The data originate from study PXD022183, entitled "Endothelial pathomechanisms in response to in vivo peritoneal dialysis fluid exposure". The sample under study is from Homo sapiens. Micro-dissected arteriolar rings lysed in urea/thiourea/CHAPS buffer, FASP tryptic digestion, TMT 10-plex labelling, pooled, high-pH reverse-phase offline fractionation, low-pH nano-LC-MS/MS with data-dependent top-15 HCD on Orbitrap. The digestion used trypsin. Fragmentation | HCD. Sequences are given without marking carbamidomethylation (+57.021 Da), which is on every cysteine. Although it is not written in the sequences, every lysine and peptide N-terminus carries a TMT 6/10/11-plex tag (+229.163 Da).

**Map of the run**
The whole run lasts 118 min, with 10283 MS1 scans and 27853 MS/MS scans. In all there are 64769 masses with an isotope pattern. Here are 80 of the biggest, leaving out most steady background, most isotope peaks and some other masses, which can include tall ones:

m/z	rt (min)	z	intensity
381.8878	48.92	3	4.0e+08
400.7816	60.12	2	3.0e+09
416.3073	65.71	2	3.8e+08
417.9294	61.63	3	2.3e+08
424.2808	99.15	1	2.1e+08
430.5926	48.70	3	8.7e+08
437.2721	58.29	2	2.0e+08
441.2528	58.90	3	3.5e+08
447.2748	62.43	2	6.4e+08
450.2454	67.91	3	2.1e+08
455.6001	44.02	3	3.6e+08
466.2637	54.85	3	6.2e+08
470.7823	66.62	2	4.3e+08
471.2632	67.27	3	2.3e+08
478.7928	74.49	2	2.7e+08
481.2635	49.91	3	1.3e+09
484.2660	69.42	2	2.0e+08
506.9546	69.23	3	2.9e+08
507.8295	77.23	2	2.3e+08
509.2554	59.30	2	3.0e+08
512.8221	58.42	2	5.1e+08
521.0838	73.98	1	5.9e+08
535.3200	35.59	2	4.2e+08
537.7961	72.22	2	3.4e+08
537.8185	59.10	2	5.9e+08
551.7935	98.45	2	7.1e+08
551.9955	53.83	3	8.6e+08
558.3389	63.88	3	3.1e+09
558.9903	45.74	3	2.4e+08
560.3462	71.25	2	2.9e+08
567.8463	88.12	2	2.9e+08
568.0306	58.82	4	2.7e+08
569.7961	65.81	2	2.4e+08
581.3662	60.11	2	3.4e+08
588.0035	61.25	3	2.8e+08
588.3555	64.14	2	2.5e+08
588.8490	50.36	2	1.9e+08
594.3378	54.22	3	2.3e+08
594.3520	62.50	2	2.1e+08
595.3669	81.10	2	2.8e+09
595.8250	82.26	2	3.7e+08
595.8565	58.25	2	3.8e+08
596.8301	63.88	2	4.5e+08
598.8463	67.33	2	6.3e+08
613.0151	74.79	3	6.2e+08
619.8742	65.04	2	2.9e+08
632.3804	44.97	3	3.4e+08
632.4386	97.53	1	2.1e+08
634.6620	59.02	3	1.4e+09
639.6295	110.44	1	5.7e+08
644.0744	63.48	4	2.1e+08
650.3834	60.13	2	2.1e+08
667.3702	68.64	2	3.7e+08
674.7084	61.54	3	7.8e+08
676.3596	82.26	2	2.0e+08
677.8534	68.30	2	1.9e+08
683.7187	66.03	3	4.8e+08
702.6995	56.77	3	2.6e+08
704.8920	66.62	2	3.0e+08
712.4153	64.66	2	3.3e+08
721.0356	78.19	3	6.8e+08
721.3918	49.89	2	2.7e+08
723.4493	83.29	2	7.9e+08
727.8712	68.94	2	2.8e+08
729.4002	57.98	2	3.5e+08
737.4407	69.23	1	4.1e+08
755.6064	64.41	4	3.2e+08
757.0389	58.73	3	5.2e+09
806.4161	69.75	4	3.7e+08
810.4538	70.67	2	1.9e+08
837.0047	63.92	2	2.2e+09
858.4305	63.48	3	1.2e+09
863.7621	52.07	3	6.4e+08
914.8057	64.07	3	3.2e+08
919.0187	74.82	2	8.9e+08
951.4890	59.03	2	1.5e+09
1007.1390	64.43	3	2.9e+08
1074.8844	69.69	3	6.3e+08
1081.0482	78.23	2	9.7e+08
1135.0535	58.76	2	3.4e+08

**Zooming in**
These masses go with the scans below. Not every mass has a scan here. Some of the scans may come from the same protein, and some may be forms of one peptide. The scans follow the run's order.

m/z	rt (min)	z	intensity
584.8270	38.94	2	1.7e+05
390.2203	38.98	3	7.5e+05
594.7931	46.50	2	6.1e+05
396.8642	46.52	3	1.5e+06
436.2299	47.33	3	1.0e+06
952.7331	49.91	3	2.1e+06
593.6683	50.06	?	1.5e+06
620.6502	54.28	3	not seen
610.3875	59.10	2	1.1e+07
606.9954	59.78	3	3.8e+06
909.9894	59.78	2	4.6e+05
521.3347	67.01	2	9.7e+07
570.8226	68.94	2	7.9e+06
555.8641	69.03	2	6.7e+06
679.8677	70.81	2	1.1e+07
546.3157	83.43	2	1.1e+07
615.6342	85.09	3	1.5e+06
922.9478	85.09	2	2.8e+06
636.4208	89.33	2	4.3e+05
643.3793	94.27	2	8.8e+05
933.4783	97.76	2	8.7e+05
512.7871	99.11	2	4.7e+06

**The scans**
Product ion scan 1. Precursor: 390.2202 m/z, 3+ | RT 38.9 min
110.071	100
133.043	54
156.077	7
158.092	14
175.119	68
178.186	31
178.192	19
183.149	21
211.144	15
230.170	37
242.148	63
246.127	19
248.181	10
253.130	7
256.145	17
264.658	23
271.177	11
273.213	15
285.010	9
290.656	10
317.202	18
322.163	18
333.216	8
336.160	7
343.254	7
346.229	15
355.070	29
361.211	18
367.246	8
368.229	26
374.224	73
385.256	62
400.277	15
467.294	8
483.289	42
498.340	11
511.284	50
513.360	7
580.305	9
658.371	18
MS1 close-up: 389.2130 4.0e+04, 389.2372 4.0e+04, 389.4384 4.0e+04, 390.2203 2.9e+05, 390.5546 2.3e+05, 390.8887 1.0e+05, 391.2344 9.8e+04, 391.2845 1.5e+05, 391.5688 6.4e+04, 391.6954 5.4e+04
Leading candidate: SGHCIPLR - very strong
Source protein: Prolow-density lipoprotein receptor-related protein 1 (LRP1, Q07954)
Peak assignments: 110.071 = Imm-H; 374.224 = b2; 175.119 = y1; 385.256 = y3; 133.043 = Imm-C(cam); 511.284 = b3; 483.289 = a3; 230.170 = intact tag; 368.229 = y3-NH3; 183.149 = internal-IP-CO; 658.371 = y5; 317.202 = b1; 256.145 = b3(2+); 346.229 = a2; 211.144 = internal-IP; 158.092 = y1-NH3; 498.340 = y4; 271.177 = y2-NH3; 367.246 = y3-H2O; 336.160 = b4(2+)

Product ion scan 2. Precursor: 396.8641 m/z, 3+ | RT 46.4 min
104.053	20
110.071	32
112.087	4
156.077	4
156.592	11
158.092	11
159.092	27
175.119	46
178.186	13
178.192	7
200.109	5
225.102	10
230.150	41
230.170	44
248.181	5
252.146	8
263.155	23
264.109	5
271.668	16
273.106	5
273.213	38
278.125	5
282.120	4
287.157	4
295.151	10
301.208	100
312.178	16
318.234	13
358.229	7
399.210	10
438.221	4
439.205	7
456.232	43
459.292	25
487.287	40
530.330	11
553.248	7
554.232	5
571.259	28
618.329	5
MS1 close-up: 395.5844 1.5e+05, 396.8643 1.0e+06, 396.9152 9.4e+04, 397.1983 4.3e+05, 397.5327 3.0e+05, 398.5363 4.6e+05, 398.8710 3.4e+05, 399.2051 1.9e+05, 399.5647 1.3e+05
Leading candidate: AWMDGSHR - very strong
Source protein: Prolow-density lipoprotein receptor-related protein 1 (LRP1, Q07954)
Peak assignments: 301.208 = b1; 175.119 = y1; 230.170 = intact tag; 456.232 = y4; 487.287 = b2; 273.213 = a1; 110.071 = Imm-H; 571.259 = y5; 159.092 = Imm-W; 459.292 = a2; 104.053 = Imm-M; 312.178 = y2; 158.092 = y1-NH3; 156.592 = y2(2+); 399.210 = y3; 295.151 = y2-NH3; 553.248 = y5-H2O; 439.205 = y4-NH3; 200.109 = y3(2+); 618.329 = b3; 264.109 = internal-GSH-H2O; 554.232 = y5-NH3; 282.120 = internal-GSH; 438.221 = y4-H2O; 112.087 = Imm-R-NH3

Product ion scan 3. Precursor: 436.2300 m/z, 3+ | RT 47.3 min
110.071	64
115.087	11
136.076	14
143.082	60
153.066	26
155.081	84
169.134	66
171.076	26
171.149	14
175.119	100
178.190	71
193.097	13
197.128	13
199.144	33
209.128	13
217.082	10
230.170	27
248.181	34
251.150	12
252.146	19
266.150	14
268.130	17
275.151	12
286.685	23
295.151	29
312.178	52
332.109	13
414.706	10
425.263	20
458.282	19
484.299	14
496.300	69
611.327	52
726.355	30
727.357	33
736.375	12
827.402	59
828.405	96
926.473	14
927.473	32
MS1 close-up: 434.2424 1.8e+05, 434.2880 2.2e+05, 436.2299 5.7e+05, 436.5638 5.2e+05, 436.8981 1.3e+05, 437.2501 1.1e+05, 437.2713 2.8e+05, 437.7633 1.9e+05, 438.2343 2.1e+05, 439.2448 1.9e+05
Leading candidate: not identified

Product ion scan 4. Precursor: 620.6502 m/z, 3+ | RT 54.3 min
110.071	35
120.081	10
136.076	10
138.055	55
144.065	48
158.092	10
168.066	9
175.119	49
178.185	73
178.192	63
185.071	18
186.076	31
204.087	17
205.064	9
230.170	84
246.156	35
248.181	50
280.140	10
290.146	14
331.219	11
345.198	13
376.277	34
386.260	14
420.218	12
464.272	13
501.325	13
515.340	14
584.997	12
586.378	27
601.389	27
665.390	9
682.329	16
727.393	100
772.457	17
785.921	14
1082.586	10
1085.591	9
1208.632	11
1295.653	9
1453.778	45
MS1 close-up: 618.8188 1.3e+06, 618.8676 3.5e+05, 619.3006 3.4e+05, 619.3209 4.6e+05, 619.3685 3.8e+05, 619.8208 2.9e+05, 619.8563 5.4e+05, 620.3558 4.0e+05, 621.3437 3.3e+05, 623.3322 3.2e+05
Leading candidate: TIAAWPHSDAR plus O-linked sugar of composition HexNAc2 (+406.159 Da), site not determined - strong
Source protein: Leucine-rich repeat neuronal protein 4 (LRRN4, Q8WUT4)
Peak assignments: 727.393 = Y0(2+); 230.170 = intact tag; 138.055 = HexNAc fragment oxonium; 175.119 = y1; 144.065 = HexNAc fragment oxonium; 1453.778 = Y0; 110.071 = Imm-H; 246.156 = y2; 186.076 = HexNAc-H2O oxonium; 586.378 = b4; 772.457 = b5; 204.087 = HexNAc oxonium; 682.329 = y6; 515.340 = b3; 331.219 = b1; 1208.632 = b9; 158.092 = y1-NH3; 168.066 = HexNAc-2H2O oxonium

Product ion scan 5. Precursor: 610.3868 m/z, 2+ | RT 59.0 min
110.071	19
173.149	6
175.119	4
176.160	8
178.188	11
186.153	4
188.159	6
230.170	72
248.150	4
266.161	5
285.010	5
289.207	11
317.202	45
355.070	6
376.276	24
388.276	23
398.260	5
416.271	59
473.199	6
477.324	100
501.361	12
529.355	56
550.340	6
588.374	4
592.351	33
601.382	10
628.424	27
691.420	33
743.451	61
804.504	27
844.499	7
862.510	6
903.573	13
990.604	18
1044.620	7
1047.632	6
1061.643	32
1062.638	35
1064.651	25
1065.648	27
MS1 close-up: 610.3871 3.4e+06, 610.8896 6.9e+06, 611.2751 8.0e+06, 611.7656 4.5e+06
Leading candidate: SVIVDTK - strong
Source protein: Prolow-density lipoprotein receptor-related protein 1 (LRP1, Q07954) (or a close relative)
Peak assignments: 477.324 = y2; 230.170 = intact tag; 743.451 = b5; 416.271 = b2; 529.355 = b3; 317.202 = b1; 691.420 = y4; 592.351 = y3; 804.504 = y5; 628.424 = b4; 376.276 = y1; 388.276 = a2; 903.573 = y6; 501.361 = a3; 289.207 = a1; 601.382 = precursor-H2O(2+); 844.499 = b6; 398.260 = b2-H2O

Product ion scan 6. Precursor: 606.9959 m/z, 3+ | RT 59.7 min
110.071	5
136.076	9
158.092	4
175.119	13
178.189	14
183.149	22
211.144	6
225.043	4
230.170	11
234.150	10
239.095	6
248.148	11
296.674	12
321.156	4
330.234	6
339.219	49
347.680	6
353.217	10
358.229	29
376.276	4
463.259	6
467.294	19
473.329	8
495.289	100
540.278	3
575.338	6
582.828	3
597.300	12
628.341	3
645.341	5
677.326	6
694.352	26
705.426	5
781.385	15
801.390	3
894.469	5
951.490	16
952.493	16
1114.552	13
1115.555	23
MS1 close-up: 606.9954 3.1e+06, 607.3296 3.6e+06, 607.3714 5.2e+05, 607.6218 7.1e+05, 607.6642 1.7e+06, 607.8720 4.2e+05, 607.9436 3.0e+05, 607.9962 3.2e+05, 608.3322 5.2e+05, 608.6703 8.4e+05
Leading candidate: QHPLYGLSPGTTYR - very strong
Source protein: Leucine-rich repeat neuronal protein 4 (LRRN4, Q8WUT4)
Peak assignments: 495.289 = b2; 358.229 = b1; 694.352 = y6; 183.149 = internal-PL-CO; 467.294 = a2; 952.493 = y9 iso1; 951.490 = y9; 781.385 = y7; 1114.552 = y10; 175.119 = y1; 296.674 = b3(2+); 597.300 = y5; 248.148 = b2(2+); 230.170 = intact tag; 353.217 = b4(2+); 136.076 = Imm-Y; 463.259 = b6(2+); 347.680 = y6(2+); 211.144 = internal-PL; 677.326 = y6-NH3; 330.234 = a1; 110.071 = Imm-H; 705.426 = b4; 894.469 = y8; 321.156 = y2-NH3; 158.092 = y1-NH3; 540.278 = y4

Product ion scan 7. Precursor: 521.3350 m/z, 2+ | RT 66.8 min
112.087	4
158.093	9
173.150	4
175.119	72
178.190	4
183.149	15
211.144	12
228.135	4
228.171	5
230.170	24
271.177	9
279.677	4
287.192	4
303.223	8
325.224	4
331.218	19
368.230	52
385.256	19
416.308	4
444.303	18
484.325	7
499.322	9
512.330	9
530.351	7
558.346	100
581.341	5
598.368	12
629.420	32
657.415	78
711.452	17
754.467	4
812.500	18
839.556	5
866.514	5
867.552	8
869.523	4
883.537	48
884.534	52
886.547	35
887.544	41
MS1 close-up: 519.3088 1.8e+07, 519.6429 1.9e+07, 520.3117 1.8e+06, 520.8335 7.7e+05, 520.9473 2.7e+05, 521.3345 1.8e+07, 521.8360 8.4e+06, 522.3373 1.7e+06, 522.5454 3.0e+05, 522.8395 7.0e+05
Leading candidate: TINVPLR - very strong
Source protein: Complement C1q subcomponent subunit B (C1QB, P02746)
Peak assignments: 558.346 = b3; 657.415 = b4; 175.119 = y1; 368.230 = y3-NH3; 629.420 = a4; 230.170 = intact tag; 331.218 = b1; 385.256 = y3; 444.303 = b2; 711.452 = y6; 183.149 = internal-PL-CO; 598.368 = y5; 211.144 = internal-PL; 271.177 = y2-NH3; 512.330 = precursor-H2O(2+); 158.093 = y1-NH3; 867.552 = b6; 303.223 = a1; 530.351 = a3; 484.325 = y4; 839.556 = a6; 581.341 = y5-NH3; 754.467 = b5; 416.308 = a2; 228.135 = internal-IN; 112.087 = Imm-R-NH3

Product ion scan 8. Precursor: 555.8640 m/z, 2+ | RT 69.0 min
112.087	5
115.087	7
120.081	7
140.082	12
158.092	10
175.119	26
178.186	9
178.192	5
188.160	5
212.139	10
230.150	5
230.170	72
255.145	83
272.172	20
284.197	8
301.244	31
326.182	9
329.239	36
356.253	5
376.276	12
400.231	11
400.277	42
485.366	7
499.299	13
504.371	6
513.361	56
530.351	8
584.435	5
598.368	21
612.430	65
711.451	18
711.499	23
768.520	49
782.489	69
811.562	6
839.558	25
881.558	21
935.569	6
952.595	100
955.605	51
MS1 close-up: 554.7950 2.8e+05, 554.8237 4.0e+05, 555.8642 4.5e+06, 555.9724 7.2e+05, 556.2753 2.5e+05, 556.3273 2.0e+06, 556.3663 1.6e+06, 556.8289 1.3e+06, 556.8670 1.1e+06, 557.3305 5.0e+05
Leading candidate: VAIVVGAPR - very strong
Source protein: Integrin alpha-IIb (ITGA2B, P08514)
Peak assignments: 255.145 = y2-NH3; 230.170 = intact tag; 782.489 = y8; 612.430 = b4; 513.361 = b3; 768.520 = b6; 400.277 = b2; 329.239 = b1; 301.244 = a1; 175.119 = y1; 839.558 = b7; 711.499 = b5; 598.368 = y6; 272.172 = y2; 711.451 = y7; 499.299 = y5; 400.231 = y4; 158.092 = y1-NH3; 326.182 = y3-NH3; 284.197 = internal-AIV; 485.366 = a3; 811.562 = a7; 112.087 = Imm-R-NH3; 584.435 = a4

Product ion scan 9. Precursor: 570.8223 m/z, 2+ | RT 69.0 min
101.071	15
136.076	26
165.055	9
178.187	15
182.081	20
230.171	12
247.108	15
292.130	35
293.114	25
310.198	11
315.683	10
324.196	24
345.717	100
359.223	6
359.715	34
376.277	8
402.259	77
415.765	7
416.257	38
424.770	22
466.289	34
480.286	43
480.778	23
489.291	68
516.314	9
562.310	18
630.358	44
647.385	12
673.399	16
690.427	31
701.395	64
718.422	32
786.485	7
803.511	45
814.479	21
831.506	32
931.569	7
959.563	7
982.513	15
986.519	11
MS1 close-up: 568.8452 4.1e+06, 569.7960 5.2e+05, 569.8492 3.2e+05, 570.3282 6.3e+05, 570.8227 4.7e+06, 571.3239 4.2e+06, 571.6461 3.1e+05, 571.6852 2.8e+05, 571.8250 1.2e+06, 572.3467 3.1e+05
Leading candidate: RFNALQY - strong
Source protein: Lumican (LUM, P51884)
Peak assignments: 701.395 = b4-NH3; 803.511 = a5; 630.358 = b3-NH3; 480.286 = b6(2+); 416.257 = b5(2+); 292.130 = y2-H2O; 359.715 = b4(2+); 718.422 = b4; 831.506 = b5; 690.427 = a4; 136.076 = Imm-Y; 293.114 = y2-NH3; 814.479 = b5-NH3; 182.081 = y1; 562.310 = precursor-NH3(2+); 101.071 = Imm-Q; 647.385 = b3; 230.171 = intact tag; 516.314 = b2-NH3; 931.569 = a6; 959.563 = b6

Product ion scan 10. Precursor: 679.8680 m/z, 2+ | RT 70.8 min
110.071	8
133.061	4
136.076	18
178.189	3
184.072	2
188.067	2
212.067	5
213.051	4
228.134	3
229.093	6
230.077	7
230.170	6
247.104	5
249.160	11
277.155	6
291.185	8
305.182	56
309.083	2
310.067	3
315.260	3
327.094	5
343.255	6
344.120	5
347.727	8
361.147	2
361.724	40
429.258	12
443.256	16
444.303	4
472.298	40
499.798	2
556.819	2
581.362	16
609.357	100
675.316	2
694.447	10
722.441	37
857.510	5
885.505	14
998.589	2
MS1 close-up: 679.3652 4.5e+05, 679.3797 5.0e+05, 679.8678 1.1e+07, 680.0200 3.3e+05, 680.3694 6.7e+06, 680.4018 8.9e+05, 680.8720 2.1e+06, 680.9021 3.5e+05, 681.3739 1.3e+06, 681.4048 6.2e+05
Leading candidate: LEHLYLNNN - very strong
Source protein: Prolargin (PRELP, P51888)
Peak assignments: 609.357 = b3; 472.298 = b2; 361.724 = b4(2+); 722.441 = b4; 136.076 = Imm-Y; 581.362 = a3; 443.256 = b5(2+); 885.505 = b5; 249.160 = internal-LY-CO; 694.447 = a4; 110.071 = Imm-H; 230.077 = y2-NH3; 277.155 = internal-LY; 343.255 = b1; 229.093 = y2-H2O; 230.170 = intact tag; 857.510 = a5; 247.104 = y2; 344.120 = y3-NH3; 444.303 = a2; 133.061 = y1; 315.260 = a1; 228.134 = internal-LN; 499.798 = b6(2+); 998.589 = b6; 361.147 = y3; 556.819 = b7(2+)

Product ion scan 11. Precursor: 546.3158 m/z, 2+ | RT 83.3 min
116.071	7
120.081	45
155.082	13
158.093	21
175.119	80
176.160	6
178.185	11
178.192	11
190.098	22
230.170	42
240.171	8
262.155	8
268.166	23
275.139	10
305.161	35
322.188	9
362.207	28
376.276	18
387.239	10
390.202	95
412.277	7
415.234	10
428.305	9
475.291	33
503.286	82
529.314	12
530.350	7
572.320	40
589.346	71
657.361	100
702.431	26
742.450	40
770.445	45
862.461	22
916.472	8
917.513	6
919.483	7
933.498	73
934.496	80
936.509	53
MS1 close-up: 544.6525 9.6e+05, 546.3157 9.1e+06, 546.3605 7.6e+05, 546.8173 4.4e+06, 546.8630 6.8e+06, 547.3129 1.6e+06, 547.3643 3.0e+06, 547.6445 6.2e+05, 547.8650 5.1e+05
Leading candidate: CIPGIFR - very strong
Source protein: Prolow-density lipoprotein receptor-related protein 1 (LRP1, Q07954)
Peak assignments: 657.361 = b4; 390.202 = b1; 503.286 = b2; 175.119 = y1; 589.346 = y5; 770.445 = b5; 120.081 = Imm-F; 230.170 = intact tag; 572.320 = y5-NH3; 742.450 = a5; 305.161 = y2-NH3; 475.291 = a2; 362.207 = a1; 702.431 = y6; 268.166 = internal-IPG; 158.093 = y1-NH3; 155.082 = internal-PG; 415.234 = internal-PGIF; 322.188 = y2; 917.513 = b6

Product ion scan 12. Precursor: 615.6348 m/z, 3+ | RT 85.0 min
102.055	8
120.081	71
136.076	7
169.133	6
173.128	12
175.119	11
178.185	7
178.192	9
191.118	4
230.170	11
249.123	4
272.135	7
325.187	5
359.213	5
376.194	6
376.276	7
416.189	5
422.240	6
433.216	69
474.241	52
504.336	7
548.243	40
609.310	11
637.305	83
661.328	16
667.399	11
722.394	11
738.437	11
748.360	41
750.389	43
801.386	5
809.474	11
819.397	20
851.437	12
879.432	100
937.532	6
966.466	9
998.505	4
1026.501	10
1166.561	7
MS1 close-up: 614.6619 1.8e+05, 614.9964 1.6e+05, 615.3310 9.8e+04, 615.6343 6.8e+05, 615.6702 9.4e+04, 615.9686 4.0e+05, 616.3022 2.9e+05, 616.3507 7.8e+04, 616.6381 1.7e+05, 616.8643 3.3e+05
Leading candidate: EDYIEFASLDGSNR - very strong
Source protein: Prolow-density lipoprotein receptor-related protein 1 (LRP1, Q07954)
Peak assignments: 879.432 = b5; 637.305 = b3; 120.081 = Imm-F; 433.216 = y4; 474.241 = b2; 750.389 = b4; 748.360 = y7; 548.243 = y5; 819.397 = y8; 661.328 = y6; 851.437 = a5; 230.170 = intact tag; 175.119 = y1; 722.394 = a4; 609.310 = a3; 1026.501 = b6; 966.466 = y9; 102.055 = Imm-E; 136.076 = Imm-Y; 1166.561 = b8-H2O; 272.135 = y2-NH3; 376.194 = y3; 416.189 = y4-NH3; 359.213 = b1; 801.386 = y8-H2O; 998.505 = a6

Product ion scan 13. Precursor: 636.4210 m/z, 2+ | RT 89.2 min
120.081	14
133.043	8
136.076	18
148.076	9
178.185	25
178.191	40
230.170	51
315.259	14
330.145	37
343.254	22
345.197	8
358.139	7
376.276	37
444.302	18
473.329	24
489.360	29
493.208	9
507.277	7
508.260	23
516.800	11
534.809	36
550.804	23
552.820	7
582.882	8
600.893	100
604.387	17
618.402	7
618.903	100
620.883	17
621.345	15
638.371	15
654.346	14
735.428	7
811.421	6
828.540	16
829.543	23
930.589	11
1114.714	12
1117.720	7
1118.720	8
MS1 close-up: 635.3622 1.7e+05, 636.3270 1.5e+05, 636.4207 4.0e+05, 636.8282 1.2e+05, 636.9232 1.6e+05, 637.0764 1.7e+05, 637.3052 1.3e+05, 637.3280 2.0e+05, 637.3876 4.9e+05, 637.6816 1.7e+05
Leading candidate: LTPLELK - weak
Source protein: Bifunctional 3'-phosphoadenosine 5'-phosphosulfate synthase 2 (PAPSS2, O95340) (or a close relative), if the peptide is right
Peak assignments: 230.170 = intact tag; 376.276 = y1; 489.360 = y2; 343.254 = b1; 444.302 = b2; 828.540 = y5; 315.259 = a1; 618.402 = y3

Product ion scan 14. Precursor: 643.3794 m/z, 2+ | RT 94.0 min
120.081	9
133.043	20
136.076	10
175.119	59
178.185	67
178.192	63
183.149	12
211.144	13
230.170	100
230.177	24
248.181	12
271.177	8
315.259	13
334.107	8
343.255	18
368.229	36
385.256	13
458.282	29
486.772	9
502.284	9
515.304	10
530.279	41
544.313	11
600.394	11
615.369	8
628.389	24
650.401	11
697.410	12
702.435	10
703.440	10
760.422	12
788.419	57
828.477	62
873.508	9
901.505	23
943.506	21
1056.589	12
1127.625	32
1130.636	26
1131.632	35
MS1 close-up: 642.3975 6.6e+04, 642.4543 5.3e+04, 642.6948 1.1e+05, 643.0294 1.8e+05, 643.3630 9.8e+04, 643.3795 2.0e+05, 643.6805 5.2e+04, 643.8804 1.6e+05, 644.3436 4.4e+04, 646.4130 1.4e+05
Leading candidate: LDGLCIPLR - very strong
Source protein: Prolow-density lipoprotein receptor-related protein 1 (LRP1, Q07954)
Peak assignments: 230.170 = intact tag; 828.477 = y7; 175.119 = y1; 788.419 = b5; 368.229 = y3-NH3; 458.282 = b2; 628.389 = b4; 901.505 = b6; 943.506 = y8; 133.043 = Imm-C(cam); 343.255 = b1; 385.256 = y3; 315.259 = a1; 760.422 = a5; 600.394 = a4; 515.304 = b3; 873.508 = a6; 271.177 = y2-NH3

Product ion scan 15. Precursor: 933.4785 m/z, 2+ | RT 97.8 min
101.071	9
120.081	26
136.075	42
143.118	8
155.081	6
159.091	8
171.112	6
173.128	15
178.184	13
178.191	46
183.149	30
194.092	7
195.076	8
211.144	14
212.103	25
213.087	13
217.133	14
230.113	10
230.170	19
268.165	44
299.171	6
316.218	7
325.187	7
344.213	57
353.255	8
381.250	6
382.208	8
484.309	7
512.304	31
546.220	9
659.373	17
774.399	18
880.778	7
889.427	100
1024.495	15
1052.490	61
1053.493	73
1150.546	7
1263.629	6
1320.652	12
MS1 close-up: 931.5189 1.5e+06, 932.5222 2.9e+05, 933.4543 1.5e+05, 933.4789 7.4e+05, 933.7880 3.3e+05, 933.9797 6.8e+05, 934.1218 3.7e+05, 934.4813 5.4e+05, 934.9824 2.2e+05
Leading candidate: NPAFDDYPLGLQTVS - strong
Source protein: Leucine-rich repeat neuronal protein 4 (LRRN4, Q8WUT4)
Peak assignments: 889.427 = b6; 1053.493 = b7 iso1; 1052.490 = b7; 344.213 = b1; 268.165 = internal-PLG; 136.075 = Imm-Y; 512.304 = b3; 183.149 = internal-PL-CO; 120.081 = Imm-F; 212.103 = internal-QT-H2O; 230.170 = intact tag; 774.399 = b5; 659.373 = b4; 1024.495 = a7; 211.144 = internal-PL; 230.113 = internal-QT; 546.220 = internal-PAFDD; 101.071 = Imm-Q; 143.118 = internal-LG-CO; 484.309 = a3; 316.218 = a1; 299.171 = internal-GLQ; 171.112 = internal-LG; 381.250 = internal-PLGL

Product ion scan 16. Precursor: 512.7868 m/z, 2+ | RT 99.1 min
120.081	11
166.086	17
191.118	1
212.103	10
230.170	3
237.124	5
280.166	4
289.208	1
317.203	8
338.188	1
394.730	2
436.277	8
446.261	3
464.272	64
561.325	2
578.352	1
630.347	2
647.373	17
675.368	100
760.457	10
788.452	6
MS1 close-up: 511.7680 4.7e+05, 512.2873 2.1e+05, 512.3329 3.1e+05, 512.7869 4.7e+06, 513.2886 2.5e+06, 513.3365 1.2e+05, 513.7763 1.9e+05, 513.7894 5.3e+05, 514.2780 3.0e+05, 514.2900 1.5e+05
Leading candidate: SFPNLAF - very strong
Source protein: Prolargin (PRELP, P51888)
Peak assignments: 675.368 = b4; 464.272 = b2; 166.086 = y1; 647.373 = a4; 120.081 = Imm-F; 760.457 = a5; 212.103 = internal-PN; 317.203 = b1; 436.277 = a2; 788.452 = b5; 237.124 = y2; 230.170 = intact tag; 446.261 = b2-H2O; 561.325 = b3; 289.208 = a1

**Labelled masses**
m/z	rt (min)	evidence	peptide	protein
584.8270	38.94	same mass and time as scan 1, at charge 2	SGHCIPLR	LRP1
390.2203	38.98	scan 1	SGHCIPLR	LRP1
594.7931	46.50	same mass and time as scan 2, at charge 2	AWMDGSHR	LRP1
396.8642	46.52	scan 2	AWMDGSHR	LRP1
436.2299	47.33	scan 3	not assigned	-
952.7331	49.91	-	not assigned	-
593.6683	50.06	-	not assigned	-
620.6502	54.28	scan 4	TIAAWPHSDAR + O-linked sugar of composition HexNAc2 (+406.159 Da) (site open)	LRRN4
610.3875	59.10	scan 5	SVIVDTK	LRP1 (or a close relative)
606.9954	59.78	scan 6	QHPLYGLSPGTTYR	LRRN4
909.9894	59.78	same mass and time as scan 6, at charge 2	QHPLYGLSPGTTYR	LRRN4
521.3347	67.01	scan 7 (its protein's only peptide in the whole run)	TINVPLR	C1QB (rests on one peptide)
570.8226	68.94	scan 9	RFNALQY	LUM
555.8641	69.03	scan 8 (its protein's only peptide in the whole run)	VAIVVGAPR	ITGA2B (rests on one peptide)
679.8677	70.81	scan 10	LEHLYLNNN	PRELP
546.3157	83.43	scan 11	CIPGIFR	LRP1
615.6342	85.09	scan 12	EDYIEFASLDGSNR	LRP1
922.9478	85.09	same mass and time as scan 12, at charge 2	EDYIEFASLDGSNR	LRP1
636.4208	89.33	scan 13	LTPLELK (uncertain)	PAPSS2 (or a close relative), if the peptide is right
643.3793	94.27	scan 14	LDGLCIPLR	LRP1
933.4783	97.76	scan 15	NPAFDDYPLGLQTVS	LRRN4
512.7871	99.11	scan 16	SFPNLAF	PRELP

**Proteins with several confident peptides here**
- Scans 1, 2, 5, 11, 12 and 14: 6 peptides of Prolow-density lipoprotein receptor-related protein 1 (LRP1, Q07954). These scans cover residues 682-689, 1071-1079, 3181-3187, 3210-3223, 3426-3432 and 3622-3629 of its 4544 residues. 1 of the peptides could also come from a close relative.
- Scans 4, 6 and 15: 3 peptides of Leucine-rich repeat neuronal protein 4 (LRRN4, Q8WUT4). These scans cover residues 416-426, 635-648 and 726-740 of its 740 residues.
- Scans 10 and 16: 2 peptides of Prolargin (PRELP, P51888). These scans cover residues 264-270 and 313-321 of its 382 residues.